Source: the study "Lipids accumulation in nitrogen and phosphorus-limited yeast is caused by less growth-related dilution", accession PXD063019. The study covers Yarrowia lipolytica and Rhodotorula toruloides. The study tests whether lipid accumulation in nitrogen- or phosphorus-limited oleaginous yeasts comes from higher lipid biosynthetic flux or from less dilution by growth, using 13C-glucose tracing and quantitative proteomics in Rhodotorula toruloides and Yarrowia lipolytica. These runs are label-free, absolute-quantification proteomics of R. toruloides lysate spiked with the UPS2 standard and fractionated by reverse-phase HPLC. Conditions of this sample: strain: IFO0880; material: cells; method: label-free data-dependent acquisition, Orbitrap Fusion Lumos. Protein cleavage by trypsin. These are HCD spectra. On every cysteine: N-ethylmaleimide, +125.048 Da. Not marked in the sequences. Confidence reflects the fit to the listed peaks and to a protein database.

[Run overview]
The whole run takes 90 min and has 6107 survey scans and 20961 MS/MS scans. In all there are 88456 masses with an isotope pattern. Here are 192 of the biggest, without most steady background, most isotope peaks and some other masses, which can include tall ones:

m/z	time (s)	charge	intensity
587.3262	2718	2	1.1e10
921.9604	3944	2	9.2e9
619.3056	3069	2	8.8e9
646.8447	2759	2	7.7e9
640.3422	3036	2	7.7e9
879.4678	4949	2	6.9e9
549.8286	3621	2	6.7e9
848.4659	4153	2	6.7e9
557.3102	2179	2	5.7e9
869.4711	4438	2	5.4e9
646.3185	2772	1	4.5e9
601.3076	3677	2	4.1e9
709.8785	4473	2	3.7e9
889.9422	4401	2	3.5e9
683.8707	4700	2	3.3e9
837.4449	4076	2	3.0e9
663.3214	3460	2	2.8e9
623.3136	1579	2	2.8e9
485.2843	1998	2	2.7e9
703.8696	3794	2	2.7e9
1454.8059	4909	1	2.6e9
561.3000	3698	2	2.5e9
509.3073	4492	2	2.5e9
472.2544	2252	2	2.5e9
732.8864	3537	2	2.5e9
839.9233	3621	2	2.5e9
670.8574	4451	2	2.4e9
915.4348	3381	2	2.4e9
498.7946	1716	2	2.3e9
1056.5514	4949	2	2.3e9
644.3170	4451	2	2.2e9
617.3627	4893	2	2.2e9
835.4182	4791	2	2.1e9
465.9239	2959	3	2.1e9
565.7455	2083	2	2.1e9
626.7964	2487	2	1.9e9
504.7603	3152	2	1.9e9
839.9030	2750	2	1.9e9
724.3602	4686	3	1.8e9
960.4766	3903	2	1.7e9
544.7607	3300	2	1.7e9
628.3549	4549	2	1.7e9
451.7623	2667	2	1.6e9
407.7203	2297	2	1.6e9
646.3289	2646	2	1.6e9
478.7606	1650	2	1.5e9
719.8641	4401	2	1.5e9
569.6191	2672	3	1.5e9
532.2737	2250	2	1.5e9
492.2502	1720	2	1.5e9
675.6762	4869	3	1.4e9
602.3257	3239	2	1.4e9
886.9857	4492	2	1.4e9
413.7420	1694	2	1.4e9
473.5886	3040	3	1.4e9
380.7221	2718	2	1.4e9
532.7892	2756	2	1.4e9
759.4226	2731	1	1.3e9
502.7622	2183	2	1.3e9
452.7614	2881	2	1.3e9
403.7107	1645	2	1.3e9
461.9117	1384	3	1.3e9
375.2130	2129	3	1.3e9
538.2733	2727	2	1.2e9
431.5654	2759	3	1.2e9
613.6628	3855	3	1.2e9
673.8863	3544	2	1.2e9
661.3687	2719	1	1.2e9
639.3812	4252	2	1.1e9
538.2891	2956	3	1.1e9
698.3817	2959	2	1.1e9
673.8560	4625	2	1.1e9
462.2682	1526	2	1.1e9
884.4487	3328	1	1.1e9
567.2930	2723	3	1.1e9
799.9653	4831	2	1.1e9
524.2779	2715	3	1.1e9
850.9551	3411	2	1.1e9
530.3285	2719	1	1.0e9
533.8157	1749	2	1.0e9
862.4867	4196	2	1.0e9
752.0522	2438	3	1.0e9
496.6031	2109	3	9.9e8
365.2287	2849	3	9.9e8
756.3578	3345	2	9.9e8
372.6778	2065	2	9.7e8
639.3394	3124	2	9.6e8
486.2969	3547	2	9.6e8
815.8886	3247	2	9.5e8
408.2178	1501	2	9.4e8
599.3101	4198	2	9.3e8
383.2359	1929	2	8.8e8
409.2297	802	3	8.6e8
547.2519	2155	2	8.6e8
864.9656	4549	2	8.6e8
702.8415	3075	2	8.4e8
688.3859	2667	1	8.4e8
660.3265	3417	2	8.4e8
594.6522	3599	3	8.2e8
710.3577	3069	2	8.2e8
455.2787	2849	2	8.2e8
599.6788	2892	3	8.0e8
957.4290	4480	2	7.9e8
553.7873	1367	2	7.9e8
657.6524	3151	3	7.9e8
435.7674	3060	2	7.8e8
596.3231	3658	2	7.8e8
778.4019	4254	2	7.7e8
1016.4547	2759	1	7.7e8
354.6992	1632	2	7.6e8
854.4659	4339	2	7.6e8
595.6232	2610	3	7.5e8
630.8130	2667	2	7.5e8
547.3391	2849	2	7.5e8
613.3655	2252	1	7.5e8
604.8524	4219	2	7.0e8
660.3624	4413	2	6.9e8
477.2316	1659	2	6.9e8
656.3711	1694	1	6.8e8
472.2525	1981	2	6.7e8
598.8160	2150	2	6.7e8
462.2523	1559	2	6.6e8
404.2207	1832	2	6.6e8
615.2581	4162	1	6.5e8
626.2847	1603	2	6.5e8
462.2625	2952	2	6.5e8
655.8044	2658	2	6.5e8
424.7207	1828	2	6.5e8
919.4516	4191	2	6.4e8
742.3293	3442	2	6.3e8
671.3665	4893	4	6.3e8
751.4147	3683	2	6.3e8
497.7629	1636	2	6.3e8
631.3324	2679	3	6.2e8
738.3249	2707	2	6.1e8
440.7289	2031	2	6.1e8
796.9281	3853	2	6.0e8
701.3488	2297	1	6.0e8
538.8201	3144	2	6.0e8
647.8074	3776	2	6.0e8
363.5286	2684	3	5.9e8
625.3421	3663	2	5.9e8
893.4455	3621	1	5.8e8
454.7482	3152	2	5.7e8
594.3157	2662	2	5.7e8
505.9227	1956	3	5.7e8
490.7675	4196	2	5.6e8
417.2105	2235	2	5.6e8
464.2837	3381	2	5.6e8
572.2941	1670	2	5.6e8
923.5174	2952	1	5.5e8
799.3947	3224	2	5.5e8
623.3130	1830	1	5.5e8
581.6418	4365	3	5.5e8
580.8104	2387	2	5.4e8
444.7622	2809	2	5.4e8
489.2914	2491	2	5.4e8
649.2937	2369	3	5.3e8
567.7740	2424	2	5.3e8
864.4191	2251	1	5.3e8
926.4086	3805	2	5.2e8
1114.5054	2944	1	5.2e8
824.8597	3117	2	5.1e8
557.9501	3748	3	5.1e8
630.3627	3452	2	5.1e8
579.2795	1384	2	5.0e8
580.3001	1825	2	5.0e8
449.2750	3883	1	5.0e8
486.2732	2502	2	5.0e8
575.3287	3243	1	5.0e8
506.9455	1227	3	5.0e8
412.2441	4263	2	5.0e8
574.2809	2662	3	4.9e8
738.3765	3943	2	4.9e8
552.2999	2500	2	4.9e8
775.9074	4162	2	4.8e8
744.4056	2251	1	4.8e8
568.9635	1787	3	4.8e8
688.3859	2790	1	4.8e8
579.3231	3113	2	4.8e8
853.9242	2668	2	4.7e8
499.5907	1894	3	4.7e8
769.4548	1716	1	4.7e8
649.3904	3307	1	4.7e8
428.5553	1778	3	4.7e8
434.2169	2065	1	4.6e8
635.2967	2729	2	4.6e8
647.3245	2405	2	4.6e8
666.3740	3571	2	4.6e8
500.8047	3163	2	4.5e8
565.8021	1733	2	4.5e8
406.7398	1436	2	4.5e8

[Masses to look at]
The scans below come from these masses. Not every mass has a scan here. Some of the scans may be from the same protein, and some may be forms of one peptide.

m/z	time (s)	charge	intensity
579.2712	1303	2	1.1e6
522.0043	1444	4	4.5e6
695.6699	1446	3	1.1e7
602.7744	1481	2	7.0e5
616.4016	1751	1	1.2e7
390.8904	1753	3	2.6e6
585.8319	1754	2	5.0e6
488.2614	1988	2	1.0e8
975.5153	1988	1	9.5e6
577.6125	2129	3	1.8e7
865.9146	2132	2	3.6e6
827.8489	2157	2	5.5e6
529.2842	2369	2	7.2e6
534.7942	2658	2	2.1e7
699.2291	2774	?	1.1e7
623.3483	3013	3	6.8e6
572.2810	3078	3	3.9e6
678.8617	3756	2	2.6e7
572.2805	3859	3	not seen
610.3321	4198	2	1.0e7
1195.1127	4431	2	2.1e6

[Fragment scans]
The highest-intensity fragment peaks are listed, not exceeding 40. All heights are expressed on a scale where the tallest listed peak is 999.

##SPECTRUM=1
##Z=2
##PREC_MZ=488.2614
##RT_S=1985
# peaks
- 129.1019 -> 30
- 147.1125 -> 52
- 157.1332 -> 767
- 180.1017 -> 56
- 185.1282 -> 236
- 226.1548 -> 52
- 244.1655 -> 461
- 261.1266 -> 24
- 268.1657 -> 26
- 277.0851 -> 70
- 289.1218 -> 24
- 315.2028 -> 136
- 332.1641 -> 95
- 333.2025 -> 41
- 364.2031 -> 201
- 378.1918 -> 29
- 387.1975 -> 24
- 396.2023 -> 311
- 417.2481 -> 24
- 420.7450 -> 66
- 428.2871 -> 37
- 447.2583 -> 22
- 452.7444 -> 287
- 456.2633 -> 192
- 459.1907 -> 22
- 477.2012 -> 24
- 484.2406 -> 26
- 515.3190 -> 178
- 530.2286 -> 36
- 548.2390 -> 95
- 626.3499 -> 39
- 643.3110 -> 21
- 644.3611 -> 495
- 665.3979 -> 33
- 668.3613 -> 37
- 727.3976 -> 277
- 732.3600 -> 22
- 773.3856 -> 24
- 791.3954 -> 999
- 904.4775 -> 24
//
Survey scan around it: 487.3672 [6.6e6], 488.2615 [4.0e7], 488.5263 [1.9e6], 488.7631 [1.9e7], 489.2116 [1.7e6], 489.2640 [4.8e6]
Best candidate: ALM(ox)ESLAPK
Conf.: 99%
Close rivals: n/a
Peak assignments: y(1)-H2O 129.1019, y(1) 147.1125, a(2) 157.1332, b(2) 185.1282, y(2)-H2O 226.1548, y(2) 244.1655, int(LM(ox)) 261.1266, b(3)-CH4SO 268.1657, int(M(ox)E) 277.0851, y(3) 315.2028, b(3) 332.1641, y(7)-CH4SO++ 364.2031, y(7)-H2O++ 387.1975, y(7)++ 396.2023, y(8)-CH4SO++ 420.7450, y(4) 428.2871, y(8)++ 452.7444, precursor-CH4SO++ 456.2633, int(LM(ox)ES) 477.2012, b(5)-CH4SO 484.2406, y(5) 515.3190, b(5)-H2O 530.2286, b(5) 548.2390, y(6)-H2O 626.3499, b(6)-H2O 643.3110, y(6) 644.3611, b(7)-CH4SO 668.3613, y(7)-CH4SO 727.3976, b(7) 732.3600, y(7)-H2O 773.3856, y(7) 791.3954, y(8) 904.4775

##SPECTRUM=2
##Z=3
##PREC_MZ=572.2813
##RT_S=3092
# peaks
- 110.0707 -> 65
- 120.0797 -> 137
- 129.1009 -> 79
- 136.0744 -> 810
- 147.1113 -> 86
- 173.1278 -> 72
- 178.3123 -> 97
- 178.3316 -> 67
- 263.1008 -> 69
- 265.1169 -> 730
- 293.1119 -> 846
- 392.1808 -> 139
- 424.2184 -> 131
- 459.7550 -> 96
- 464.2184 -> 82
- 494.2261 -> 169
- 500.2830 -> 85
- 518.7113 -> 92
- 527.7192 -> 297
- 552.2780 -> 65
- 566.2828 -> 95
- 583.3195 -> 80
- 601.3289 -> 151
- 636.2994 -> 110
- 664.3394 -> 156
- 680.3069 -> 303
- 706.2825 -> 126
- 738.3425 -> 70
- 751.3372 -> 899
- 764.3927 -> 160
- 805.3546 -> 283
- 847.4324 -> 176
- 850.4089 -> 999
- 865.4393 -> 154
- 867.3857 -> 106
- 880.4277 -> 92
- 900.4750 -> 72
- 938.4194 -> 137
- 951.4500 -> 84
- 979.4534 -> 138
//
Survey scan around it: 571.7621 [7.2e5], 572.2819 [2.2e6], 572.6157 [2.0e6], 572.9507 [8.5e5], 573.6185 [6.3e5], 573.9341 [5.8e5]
Best candidate: RTEITYTVDATGEMK
Conf.: 99%
Close rivals: n/a
Peak assignments: y(1)-H2O 129.1009, imm. Y 136.0744, y(1) 147.1113, int(TY) 265.1169, b(7)-H2O++ 424.2184, y(4) 464.2184, b(4) 500.2830, precursor-H2O+++ 566.2828, b(5)-H2O 583.3195, b(5) 601.3289, y(6) 636.2994, y(7) 751.3372, b(6) 764.3927, b(7)-H2O 847.4324, y(8) 850.4089, b(7) 865.4393, y(9) 951.4500

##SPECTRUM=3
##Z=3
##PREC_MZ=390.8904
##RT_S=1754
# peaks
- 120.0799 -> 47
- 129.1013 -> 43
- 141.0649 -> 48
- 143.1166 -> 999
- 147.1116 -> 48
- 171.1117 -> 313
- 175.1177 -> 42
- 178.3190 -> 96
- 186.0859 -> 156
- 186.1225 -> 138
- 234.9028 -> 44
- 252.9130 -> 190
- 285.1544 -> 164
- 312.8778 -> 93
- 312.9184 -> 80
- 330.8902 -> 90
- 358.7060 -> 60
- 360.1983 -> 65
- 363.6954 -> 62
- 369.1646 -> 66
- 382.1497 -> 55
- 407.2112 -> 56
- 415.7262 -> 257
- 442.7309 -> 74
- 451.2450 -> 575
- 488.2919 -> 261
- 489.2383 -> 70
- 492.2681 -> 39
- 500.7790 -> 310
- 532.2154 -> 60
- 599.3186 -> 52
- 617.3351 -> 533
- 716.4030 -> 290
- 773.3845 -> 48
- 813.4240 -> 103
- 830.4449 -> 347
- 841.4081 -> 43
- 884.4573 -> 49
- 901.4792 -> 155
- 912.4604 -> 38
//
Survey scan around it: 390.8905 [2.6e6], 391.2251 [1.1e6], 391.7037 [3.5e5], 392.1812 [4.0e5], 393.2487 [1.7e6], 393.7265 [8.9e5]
Best candidate: GLVANVENARK
Conf.: 99%
Close rivals: n/a
Peak assignments: y(1)-H2O 129.1013, a(2) 143.1166, y(1) 147.1116, b(2) 171.1117, int(AN) 186.0859, int(VAN) 285.1544, y(6)++ 358.7060, y(7)-NH3++ 407.2112, y(7)++ 415.7262, y(8)-NH3++ 442.7309, y(8)++ 451.2450, y(4) 488.2919, y(9)-NH3++ 492.2681, y(9)++ 500.7790, y(5)-H2O 599.3186, y(5) 617.3351, y(6) 716.4030, y(7)-NH3 813.4240, y(7) 830.4449, y(8)-NH3 884.4573, y(8) 901.4792

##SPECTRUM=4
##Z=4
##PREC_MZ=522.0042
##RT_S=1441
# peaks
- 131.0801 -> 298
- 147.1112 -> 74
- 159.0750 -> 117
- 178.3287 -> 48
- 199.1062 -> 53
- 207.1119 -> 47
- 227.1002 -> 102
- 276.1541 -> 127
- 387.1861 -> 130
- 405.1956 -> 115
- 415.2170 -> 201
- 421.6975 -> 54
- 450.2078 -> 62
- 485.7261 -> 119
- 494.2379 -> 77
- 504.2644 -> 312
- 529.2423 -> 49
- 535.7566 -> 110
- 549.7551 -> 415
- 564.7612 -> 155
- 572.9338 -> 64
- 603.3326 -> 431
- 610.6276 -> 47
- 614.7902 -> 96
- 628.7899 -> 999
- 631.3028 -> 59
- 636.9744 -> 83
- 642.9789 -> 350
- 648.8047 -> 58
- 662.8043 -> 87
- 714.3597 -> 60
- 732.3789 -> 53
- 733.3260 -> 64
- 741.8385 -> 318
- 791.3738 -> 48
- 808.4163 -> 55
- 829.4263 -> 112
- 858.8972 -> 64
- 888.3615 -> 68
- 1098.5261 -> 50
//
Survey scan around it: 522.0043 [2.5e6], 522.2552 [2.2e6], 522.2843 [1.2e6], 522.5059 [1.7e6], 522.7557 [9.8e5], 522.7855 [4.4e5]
Best candidate: SAPLHNNEHGAQPEVVEEK
Conf.: 99%
Close rivals: n/a
Peak assignments: a(2) 131.0801, y(1) 147.1112, b(2) 159.0750, int(PE-CO) 199.1062, int(PE) 227.1002, y(2) 276.1541, y(3)-H2O 387.1861, y(3) 405.1956, y(7)++ 415.2170, y(4) 504.2644, b(10)++ 529.2423, b(11)++ 564.7612, y(15)+++ 572.9338, y(5) 603.3326, y(16)+++ 610.6276, b(12)++ 628.7899, y(17)+++ 642.9789, y(6)-H2O 714.3597, y(6) 732.3789, b(14)-NH3++ 733.3260, b(14)++ 741.8385, b(15)++ 791.3738, y(7) 829.4263, y(15)++ 858.8972

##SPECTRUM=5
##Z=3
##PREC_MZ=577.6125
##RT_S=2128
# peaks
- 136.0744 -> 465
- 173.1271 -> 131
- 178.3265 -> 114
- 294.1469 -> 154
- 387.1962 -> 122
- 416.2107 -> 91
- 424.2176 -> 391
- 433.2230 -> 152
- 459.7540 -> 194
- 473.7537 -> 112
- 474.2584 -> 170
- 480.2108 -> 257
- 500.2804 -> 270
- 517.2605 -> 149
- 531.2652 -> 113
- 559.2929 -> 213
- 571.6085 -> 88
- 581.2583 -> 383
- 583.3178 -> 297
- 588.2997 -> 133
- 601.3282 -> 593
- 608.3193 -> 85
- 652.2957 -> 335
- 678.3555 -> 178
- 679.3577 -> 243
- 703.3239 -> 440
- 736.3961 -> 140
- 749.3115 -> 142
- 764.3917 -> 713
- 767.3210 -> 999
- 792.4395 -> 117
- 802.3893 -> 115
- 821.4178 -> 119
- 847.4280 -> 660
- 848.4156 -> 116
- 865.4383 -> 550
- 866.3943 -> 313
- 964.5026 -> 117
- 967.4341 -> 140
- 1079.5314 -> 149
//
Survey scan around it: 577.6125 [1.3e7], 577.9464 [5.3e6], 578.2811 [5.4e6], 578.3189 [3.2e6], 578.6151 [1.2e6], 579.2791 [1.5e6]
Against scan 2, this peptide measures about 15.99 Da heavier. Recurring here: scan 2's b(4), b(5), b(6) and b(7). Shifted by that mass: that scan's y(4) to 480.2108, y(6) to 652.2957, y(7) to 767.3210, y(8) to 866.3943, y(9) to 967.4341.
Best candidate: RTEITYTVDATGEM(ox)K
Conf.: 99%
Close rivals: n/a
Peak assignments: imm. Y 136.0744, y(2) 294.1469, b(3) 387.1962, y(4)-CH4SO 416.2107, b(7)-H2O++ 424.2176, b(7)++ 433.2230, b(8)-H2O++ 473.7537, y(4) 480.2108, b(4) 500.2804, y(5)-CH4SO 517.2605, b(9)-H2O++ 531.2652, precursor-H2O+++ 571.6085, y(5) 581.2583, b(5)-H2O 583.3178, y(6)-CH4SO 588.2997, b(5) 601.3282, y(6) 652.2957, y(7)-CH4SO 703.3239, a(6) 736.3961, y(7)-H2O 749.3115, b(6) 764.3917, y(7) 767.3210, y(8)-CH4SO 802.3893, b(7)-H2O 847.4280, b(7)-NH3 848.4156, b(7) 865.4383, y(8) 866.3943, b(8) 964.5026, y(9) 967.4341, b(9) 1079.5314

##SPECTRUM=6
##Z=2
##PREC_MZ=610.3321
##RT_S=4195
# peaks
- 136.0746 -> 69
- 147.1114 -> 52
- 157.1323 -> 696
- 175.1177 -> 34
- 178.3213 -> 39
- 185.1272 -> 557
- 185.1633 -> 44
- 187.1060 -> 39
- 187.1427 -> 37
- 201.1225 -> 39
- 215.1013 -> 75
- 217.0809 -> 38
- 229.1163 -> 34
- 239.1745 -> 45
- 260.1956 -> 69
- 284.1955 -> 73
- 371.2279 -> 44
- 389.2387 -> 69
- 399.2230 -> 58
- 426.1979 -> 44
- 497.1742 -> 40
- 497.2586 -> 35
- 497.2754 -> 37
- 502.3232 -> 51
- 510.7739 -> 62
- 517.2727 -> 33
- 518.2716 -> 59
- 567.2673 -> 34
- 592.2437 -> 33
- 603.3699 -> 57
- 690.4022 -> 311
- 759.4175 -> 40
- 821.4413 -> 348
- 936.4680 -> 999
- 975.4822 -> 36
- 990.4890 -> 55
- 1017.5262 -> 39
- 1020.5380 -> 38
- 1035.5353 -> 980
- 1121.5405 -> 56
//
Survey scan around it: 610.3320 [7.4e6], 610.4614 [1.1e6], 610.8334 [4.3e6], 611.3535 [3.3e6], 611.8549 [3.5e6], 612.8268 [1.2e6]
Best candidate: ALVDMSTIELK
Conf.: 99%
Close rivals: n/a
Peak assignments: y(1) 147.1114, a(2) 157.1323, b(2) 185.1272, int(VD-CO) 187.1060, int(VD) 215.1013, y(2) 260.1956, b(3) 284.1955, y(3)-H2O 371.2279, y(3) 389.2387, b(4) 399.2230, y(4) 502.3232, y(9)++ 518.2716, y(5) 603.3699, y(6) 690.4022, y(7) 821.4413, y(8) 936.4680, y(9)-H2O 1017.5262, y(9) 1035.5353

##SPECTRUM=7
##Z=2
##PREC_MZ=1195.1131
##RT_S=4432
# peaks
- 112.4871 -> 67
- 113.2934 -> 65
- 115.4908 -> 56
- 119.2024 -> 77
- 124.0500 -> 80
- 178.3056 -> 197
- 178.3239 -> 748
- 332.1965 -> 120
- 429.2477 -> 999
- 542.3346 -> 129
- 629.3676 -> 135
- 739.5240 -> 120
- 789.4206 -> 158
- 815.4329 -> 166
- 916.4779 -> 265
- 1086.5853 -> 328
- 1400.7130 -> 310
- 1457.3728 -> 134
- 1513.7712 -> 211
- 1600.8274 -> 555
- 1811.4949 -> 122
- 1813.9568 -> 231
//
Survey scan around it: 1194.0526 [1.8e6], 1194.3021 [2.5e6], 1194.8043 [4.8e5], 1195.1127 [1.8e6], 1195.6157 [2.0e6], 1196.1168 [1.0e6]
Best candidate: LYDAINVSIDQAGLTGESLPQGK
Conf.: 99%
Close rivals: n/a
Peak assignments: y(3) 332.1965, y(4) 429.2477, y(5) 542.3346, y(6) 629.3676, b(7) 789.4206, y(8) 815.4329, y(9) 916.4779, y(11) 1086.5853, y(14) 1400.7130, y(16) 1600.8274, y(18) 1813.9568

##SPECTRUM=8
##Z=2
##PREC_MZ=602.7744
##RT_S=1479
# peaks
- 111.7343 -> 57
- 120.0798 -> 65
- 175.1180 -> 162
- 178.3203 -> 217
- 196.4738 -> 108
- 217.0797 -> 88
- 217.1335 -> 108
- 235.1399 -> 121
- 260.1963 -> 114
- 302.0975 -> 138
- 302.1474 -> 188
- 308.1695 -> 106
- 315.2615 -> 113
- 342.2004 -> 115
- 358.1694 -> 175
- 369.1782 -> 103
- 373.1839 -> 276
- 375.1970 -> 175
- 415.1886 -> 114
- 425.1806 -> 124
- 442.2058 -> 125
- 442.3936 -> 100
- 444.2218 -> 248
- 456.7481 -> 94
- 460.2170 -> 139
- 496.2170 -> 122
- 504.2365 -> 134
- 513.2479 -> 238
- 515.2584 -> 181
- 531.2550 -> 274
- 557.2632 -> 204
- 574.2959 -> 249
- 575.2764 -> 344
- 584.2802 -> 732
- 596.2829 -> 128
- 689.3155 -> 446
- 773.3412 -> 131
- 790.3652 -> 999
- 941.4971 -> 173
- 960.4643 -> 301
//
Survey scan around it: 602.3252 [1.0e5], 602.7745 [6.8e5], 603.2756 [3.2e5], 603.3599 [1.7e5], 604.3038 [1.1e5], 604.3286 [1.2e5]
Best candidate: EDGLTNAEAER
Conf.: 99%
Close rivals: n/a
Peak assignments: y(1) 175.1180, a(2) 217.0797, b(3) 302.0975, y(3)-NH3 358.1694, y(3) 375.1970, y(4) 504.2365, y(5)-H2O 557.2632, y(5) 575.2764, y(6) 689.3155, y(7)-NH3 773.3412, y(7) 790.3652, y(9) 960.4643

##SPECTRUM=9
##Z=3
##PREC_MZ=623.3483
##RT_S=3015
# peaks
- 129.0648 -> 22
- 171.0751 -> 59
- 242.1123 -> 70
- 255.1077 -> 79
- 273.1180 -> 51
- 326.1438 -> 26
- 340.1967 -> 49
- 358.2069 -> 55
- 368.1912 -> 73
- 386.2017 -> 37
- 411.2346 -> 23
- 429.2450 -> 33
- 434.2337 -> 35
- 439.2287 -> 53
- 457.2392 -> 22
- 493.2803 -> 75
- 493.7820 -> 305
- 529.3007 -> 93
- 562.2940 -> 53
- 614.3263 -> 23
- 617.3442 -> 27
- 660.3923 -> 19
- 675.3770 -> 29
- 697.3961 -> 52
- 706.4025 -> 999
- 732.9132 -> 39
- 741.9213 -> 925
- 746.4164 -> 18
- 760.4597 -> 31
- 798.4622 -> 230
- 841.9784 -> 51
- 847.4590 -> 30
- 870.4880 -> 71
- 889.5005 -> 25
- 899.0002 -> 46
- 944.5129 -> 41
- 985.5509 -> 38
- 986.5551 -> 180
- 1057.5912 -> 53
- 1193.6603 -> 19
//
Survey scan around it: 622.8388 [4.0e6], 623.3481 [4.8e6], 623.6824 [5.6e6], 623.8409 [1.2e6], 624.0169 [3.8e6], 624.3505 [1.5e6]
Best candidate: AGGSIAPTRLPTAIQGTTR
Conf.: 99%
Close rivals: n/a
Peak assignments: b(2) 129.0648, b(4)-H2O 255.1077, b(4) 273.1180, a(5) 358.2069, b(5)-H2O 368.1912, b(5) 386.2017, a(6) 429.2450, y(4) 434.2337, b(6)-H2O 439.2287, b(6) 457.2392, y(10)++ 529.3007, y(5) 562.2940, precursor-H2O+++ 617.3442, y(6) 675.3770, y(13)-H2O++ 697.3961, y(13)++ 706.4025, y(14)-H2O++ 732.9132, y(14)++ 741.9213, y(7) 746.4164, y(15)++ 798.4622, y(16)++ 841.9784, y(8) 847.4590, y(17)++ 870.4880, y(18)++ 899.0002, y(9) 944.5129, y(10) 1057.5912, b(13) 1193.6603

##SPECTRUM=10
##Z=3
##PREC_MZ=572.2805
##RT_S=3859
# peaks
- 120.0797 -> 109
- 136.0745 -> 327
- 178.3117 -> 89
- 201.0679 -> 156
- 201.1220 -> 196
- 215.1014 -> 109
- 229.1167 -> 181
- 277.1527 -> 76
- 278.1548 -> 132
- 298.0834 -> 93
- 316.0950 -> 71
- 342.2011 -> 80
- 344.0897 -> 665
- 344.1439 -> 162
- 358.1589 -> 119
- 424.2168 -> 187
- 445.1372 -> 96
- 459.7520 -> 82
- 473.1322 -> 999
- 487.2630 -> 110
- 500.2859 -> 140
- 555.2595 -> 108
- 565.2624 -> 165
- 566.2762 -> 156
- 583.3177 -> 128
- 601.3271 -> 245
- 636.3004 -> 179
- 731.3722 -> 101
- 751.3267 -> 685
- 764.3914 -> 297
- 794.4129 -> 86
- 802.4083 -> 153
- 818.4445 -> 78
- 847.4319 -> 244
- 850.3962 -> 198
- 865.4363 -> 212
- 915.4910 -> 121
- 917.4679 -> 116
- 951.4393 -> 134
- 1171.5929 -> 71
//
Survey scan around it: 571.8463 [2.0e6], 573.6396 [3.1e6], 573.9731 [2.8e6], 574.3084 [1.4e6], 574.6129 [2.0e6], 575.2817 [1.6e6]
Same precursor as scan 2, but 13 min later. The peaks in common include that scan's b(4), b(5), b(6), b(7), y(6), y(7), y(8) and y(9).
Best candidate: RTEITYTVDATGEMK
Conf.: 99%
Close rivals: n/a
Peak assignments: imm. Y 136.0745, int(TV) 201.1220, int(VD) 215.1014, y(2) 278.1548, b(7)-H2O++ 424.2168, b(4) 500.2859, y(5) 565.2624, precursor-H2O+++ 566.2762, b(5)-H2O 583.3177, b(5) 601.3271, y(6) 636.3004, y(7) 751.3267, b(6) 764.3914, b(7)-H2O 847.4319, y(8) 850.3962, b(7) 865.4363, y(9) 951.4393

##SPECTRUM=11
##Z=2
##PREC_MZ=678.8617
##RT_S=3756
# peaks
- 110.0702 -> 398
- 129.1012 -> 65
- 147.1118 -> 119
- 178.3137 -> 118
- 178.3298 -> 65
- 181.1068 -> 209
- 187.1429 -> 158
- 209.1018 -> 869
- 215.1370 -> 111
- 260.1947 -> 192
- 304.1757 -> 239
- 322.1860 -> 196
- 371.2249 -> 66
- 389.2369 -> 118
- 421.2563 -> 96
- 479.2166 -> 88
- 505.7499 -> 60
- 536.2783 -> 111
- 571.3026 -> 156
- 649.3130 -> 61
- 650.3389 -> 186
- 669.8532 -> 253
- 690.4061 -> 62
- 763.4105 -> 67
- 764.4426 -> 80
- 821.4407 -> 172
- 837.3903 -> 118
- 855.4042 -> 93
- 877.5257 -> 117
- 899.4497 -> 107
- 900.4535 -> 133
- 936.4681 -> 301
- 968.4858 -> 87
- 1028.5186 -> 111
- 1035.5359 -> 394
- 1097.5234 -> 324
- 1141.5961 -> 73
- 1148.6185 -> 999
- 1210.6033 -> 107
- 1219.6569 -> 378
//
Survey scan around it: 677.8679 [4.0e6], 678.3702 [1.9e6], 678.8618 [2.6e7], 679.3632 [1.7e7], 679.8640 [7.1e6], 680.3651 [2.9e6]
Compared with scan 6, this peptide measures about 137.06 Da heavier. The peaks in common include scan 6's y(1), y(2), y(3), y(6), y(7), y(8) and y(9). Shifted by that mass: that scan's b(2) to 322.1860 (b(3) here), b(3) to 421.2563 (b(4) here), b(4) to 536.2783 (b(5) here).
Best candidate: HALVDMSTIELK
Conf.: 99%
Close rivals: n/a
Peak assignments: imm. H 110.0702, y(1)-H2O 129.1012, y(1) 147.1118, a(2) 181.1068, int(TI-CO) 187.1429, b(2) 209.1018, int(TI) 215.1370, y(2) 260.1947, b(3)-H2O 304.1757, b(3) 322.1860, y(3)-H2O 371.2249, y(3) 389.2369, b(4) 421.2563, b(5) 536.2783, b(6)-H2O 649.3130, precursor-H2O++ 669.8532, y(6) 690.4061, y(7) 821.4407, b(8)-H2O 837.3903, b(8) 855.4042, y(8) 936.4681, b(9) 968.4858, y(9) 1035.5359, b(10) 1097.5234, y(10) 1148.6185, b(11) 1210.6033, y(11) 1219.6569

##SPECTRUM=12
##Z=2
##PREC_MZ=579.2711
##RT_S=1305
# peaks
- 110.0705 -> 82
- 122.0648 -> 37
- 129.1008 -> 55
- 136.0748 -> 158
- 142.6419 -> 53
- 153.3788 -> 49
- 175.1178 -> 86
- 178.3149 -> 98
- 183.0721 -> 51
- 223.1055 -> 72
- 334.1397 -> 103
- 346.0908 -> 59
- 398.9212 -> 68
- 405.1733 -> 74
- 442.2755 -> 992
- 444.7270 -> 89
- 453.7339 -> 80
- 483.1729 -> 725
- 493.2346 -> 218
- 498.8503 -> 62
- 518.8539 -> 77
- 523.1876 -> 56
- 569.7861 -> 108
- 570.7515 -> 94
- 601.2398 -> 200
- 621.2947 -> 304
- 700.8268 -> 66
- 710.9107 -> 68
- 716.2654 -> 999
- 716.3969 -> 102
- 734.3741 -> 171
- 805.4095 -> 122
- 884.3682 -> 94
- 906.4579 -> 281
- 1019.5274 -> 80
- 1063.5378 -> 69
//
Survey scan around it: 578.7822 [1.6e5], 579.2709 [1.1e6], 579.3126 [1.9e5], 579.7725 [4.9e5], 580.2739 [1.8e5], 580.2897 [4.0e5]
Best candidate: RCTDDPAVR
Conf.: 98%
Close rivals: n/a
Peak assignments: y(1) 175.1178, y(4) 442.2755, precursor-NH3++ 570.7515, b(4) 601.2398, b(5) 716.2654

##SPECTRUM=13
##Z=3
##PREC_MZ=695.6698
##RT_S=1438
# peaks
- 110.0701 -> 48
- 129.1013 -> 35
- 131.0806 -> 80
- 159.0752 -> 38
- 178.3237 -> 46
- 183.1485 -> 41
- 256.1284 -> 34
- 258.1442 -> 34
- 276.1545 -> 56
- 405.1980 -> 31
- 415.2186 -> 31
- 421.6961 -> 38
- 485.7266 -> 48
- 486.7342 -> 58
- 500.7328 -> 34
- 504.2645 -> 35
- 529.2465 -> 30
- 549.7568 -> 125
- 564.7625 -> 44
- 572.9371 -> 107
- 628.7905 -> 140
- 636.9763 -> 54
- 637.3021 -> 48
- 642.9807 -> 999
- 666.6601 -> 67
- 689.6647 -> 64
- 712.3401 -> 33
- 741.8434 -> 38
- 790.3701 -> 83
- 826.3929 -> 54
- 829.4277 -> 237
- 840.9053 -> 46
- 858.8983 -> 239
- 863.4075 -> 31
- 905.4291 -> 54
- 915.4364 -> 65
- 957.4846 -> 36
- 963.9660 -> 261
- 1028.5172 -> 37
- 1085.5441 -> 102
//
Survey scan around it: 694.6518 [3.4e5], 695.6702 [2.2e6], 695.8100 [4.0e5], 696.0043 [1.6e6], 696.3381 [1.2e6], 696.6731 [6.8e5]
Same neutral mass as scan 4, at another charge and at about the same time. The peaks in common include scan 4's b(14)++, y(2), y(3), y(4), y(7), y(7)++, y(15)++ and y(17)+++.
Best candidate: SAPLHNNEHGAQPEVVEEK
Conf.: 99%
Close rivals: n/a
Peak assignments: imm. H 110.0701, y(1)-H2O 129.1013, a(2) 131.0806, b(2) 159.0752, b(3) 256.1284, y(2)-H2O 258.1442, y(2) 276.1545, y(3) 405.1980, y(7)++ 415.2186, b(9)++ 500.7328, y(4) 504.2645, b(10)++ 529.2465, b(11)++ 564.7625, b(12)++ 628.7905, y(17)+++ 642.9807, y(18)+++ 666.6601, precursor-H2O+++ 689.6647, b(14)++ 741.8434, y(14)++ 790.3701, y(7) 829.4277, b(16)++ 840.9053, y(15)++ 858.8983, b(8) 863.4075, b(17)++ 905.4291, y(16)++ 915.4364, y(8) 957.4846, y(17)++ 963.9660, y(9) 1028.5172, y(10) 1085.5441

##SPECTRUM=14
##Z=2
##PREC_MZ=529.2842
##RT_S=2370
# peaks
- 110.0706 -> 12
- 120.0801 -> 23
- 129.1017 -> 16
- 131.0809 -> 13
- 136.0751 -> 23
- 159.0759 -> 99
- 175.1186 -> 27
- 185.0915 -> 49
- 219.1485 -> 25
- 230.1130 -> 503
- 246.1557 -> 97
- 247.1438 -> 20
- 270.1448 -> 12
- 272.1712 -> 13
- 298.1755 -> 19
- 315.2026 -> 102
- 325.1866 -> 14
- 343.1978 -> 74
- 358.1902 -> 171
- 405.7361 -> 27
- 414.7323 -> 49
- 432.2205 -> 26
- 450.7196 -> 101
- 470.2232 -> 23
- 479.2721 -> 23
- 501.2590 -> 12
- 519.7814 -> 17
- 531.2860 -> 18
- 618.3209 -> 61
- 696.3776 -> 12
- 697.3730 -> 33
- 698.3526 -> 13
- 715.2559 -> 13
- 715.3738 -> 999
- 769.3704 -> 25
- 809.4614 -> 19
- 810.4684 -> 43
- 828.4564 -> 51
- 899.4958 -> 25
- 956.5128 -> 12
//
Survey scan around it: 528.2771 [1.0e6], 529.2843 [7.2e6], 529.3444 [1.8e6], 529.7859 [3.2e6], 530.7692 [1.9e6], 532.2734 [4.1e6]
Best candidate: TGALPSVADAR
Conf.: 99%
Close rivals: n/a
Peak assignments: a(2) 131.0809, b(2) 159.0759, y(1) 175.1186, int(PS) 185.0915, b(3) 230.1130, y(2) 246.1557, int(LPS) 298.1755, a(4) 315.2026, b(4)-H2O 325.1866, b(4) 343.1978, y(7)++ 358.1902, y(8)++ 414.7323, y(4) 432.2205, int(PSVAD) 470.2232, y(5) 531.2860, y(6) 618.3209, y(7)-NH3 698.3526, y(7) 715.3738, y(8) 828.4564, y(9) 899.4958, y(10) 956.5128

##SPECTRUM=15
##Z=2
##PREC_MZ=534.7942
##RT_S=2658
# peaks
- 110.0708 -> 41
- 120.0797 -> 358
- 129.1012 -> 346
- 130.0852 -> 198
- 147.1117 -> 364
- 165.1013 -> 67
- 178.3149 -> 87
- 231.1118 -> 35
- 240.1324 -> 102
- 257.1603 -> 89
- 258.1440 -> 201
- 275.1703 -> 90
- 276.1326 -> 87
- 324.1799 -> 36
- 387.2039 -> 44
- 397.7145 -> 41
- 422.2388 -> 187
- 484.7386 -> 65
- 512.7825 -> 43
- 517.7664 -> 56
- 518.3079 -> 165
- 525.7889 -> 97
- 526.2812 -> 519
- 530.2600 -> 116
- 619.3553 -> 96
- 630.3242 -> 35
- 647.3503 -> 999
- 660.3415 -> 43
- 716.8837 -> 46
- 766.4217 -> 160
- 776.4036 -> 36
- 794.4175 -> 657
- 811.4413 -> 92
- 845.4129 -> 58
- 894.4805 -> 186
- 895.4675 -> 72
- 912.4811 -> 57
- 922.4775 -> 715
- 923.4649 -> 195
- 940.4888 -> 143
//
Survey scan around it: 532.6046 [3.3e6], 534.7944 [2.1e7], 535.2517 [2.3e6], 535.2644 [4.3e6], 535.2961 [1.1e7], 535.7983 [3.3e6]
Best candidate: RTFLEFQK
Conf.: 99%
Close rivals: n/a
Peak assignments: imm. F 120.0797, y(1)-H2O 129.1012, y(1)-NH3 130.0852, y(1) 147.1117, y(2)-H2O 257.1603, y(2)-NH3 258.1440, y(2) 275.1703, int(FQ) 276.1326, b(5)++ 324.1799, b(6)++ 397.7145, y(3) 422.2388, b(4) 518.3079, precursor-H2O++ 525.7889, precursor-NH3++ 526.2812, a(5) 619.3553, b(5)-NH3 630.3242, b(5) 647.3503, a(6) 766.4217, b(6)-H2O 776.4036, b(6) 794.4175, y(6) 811.4413, a(7) 894.4805, y(7) 912.4811, b(7) 922.4775

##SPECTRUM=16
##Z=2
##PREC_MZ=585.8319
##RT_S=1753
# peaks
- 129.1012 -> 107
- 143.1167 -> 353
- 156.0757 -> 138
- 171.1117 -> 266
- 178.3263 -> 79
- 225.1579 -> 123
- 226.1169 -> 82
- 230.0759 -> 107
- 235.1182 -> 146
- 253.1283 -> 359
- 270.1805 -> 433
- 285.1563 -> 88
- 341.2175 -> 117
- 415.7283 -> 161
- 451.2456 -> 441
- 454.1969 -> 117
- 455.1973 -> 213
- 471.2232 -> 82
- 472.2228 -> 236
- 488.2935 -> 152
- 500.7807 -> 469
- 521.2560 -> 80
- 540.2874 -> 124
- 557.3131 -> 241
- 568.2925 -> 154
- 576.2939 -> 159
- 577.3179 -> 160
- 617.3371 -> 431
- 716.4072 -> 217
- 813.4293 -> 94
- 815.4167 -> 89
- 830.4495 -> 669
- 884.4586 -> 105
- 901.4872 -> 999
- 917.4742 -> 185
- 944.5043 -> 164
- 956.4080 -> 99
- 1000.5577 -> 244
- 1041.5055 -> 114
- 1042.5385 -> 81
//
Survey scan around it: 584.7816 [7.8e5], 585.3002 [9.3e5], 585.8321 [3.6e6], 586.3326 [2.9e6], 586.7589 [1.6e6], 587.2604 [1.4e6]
The same neutral mass as scan 3, in a different charge state and at about the same time. Shared peaks include scan 3's y(4), y(5), y(6), y(7), y(7)++, y(8), y(8)++ and y(9)++.
Best candidate: GLVANVENARK
Conf.: 99%
Close rivals: n/a
Peak assignments: y(1)-H2O 129.1012, a(2) 143.1167, b(2) 171.1117, b(3) 270.1805, int(VAN) 285.1563, b(4) 341.2175, y(7)++ 415.7283, y(8)++ 451.2456, y(4) 488.2935, y(9)++ 500.7807, precursor-NH3++ 577.3179, y(5) 617.3371, y(6) 716.4072, y(7)-NH3 813.4293, y(7) 830.4495, y(8)-NH3 884.4586, y(8) 901.4872, y(9) 1000.5577

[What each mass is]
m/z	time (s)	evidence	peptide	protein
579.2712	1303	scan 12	RCTDDPAVR	Structural maintenance of chromosomes protein (A0A511K862)
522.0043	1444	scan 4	SAPLHNNEHGAQPEVVEEK	Plasma membrane ATPase (A0A0K3C9M6)
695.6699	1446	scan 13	SAPLHNNEHGAQPEVVEEK	Plasma membrane ATPase (A0A0K3C9M6)
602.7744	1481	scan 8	EDGLTNAEAER	Plasma membrane ATPase (A0A0K3C9M6)
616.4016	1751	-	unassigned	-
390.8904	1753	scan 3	GLVANVENARK	Structural maintenance of chromosomes protein (A0A511K862)
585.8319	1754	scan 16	GLVANVENARK	Structural maintenance of chromosomes protein (A0A511K862)
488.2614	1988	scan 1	ALM(ox)ESLAPK	Plasma membrane ATPase (A0A0K3C9M6)
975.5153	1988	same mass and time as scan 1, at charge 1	ALM(ox)ESLAPK	Plasma membrane ATPase (A0A0K3C9M6)
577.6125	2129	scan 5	RTEITYTVDATGEM(ox)K	Plasma membrane ATPase (A0A0K3C9M6)
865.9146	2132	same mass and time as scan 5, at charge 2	RTEITYTVDATGEM(ox)K	Plasma membrane ATPase (A0A0K3C9M6)
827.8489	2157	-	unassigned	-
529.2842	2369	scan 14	TGALPSVADAR	Plasma membrane ATPase (A0A0K3C9M6)
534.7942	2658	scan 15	RTFLEFQK	Structural maintenance of chromosomes protein (A0A511K862)
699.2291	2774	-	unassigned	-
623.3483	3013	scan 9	AGGSIAPTRLPTAIQGTTR	WD40-repeat-containing domain protein (A0A2T0ABP8)
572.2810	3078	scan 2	RTEITYTVDATGEMK	Plasma membrane ATPase (A0A0K3C9M6)
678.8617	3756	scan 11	HALVDMSTIELK	Plasma membrane ATPase (A0A0K3C9M6)
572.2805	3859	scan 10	RTEITYTVDATGEMK	Plasma membrane ATPase (A0A0K3C9M6)
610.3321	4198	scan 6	ALVDMSTIELK	Plasma membrane ATPase (A0A0K3C9M6)
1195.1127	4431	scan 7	LYDAINVSIDQAGLTGESLPQGK	Plasma membrane ATPase (A0A0K3C9M6)

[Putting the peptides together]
- Scans 1, 2, 4, 5, 6, 7, 8, 10, 11, 13 and 14: 8 peptides of Plasma membrane ATPase (FGENESH: predicted gene_4.96, A0A0K3C9M6). These scans cover residues 2-20, 66-77, 105-115, 198-206, 243-265, 454-464 and 481-495 of its 1001 residues.
- Scans 3, 12, 15 and 16: 3 peptides of Structural maintenance of chromosomes protein (Rt10032_c01g0560, A0A511K862). These scans cover residues 321-328, 554-564 and 744-752 of its 1311 residues.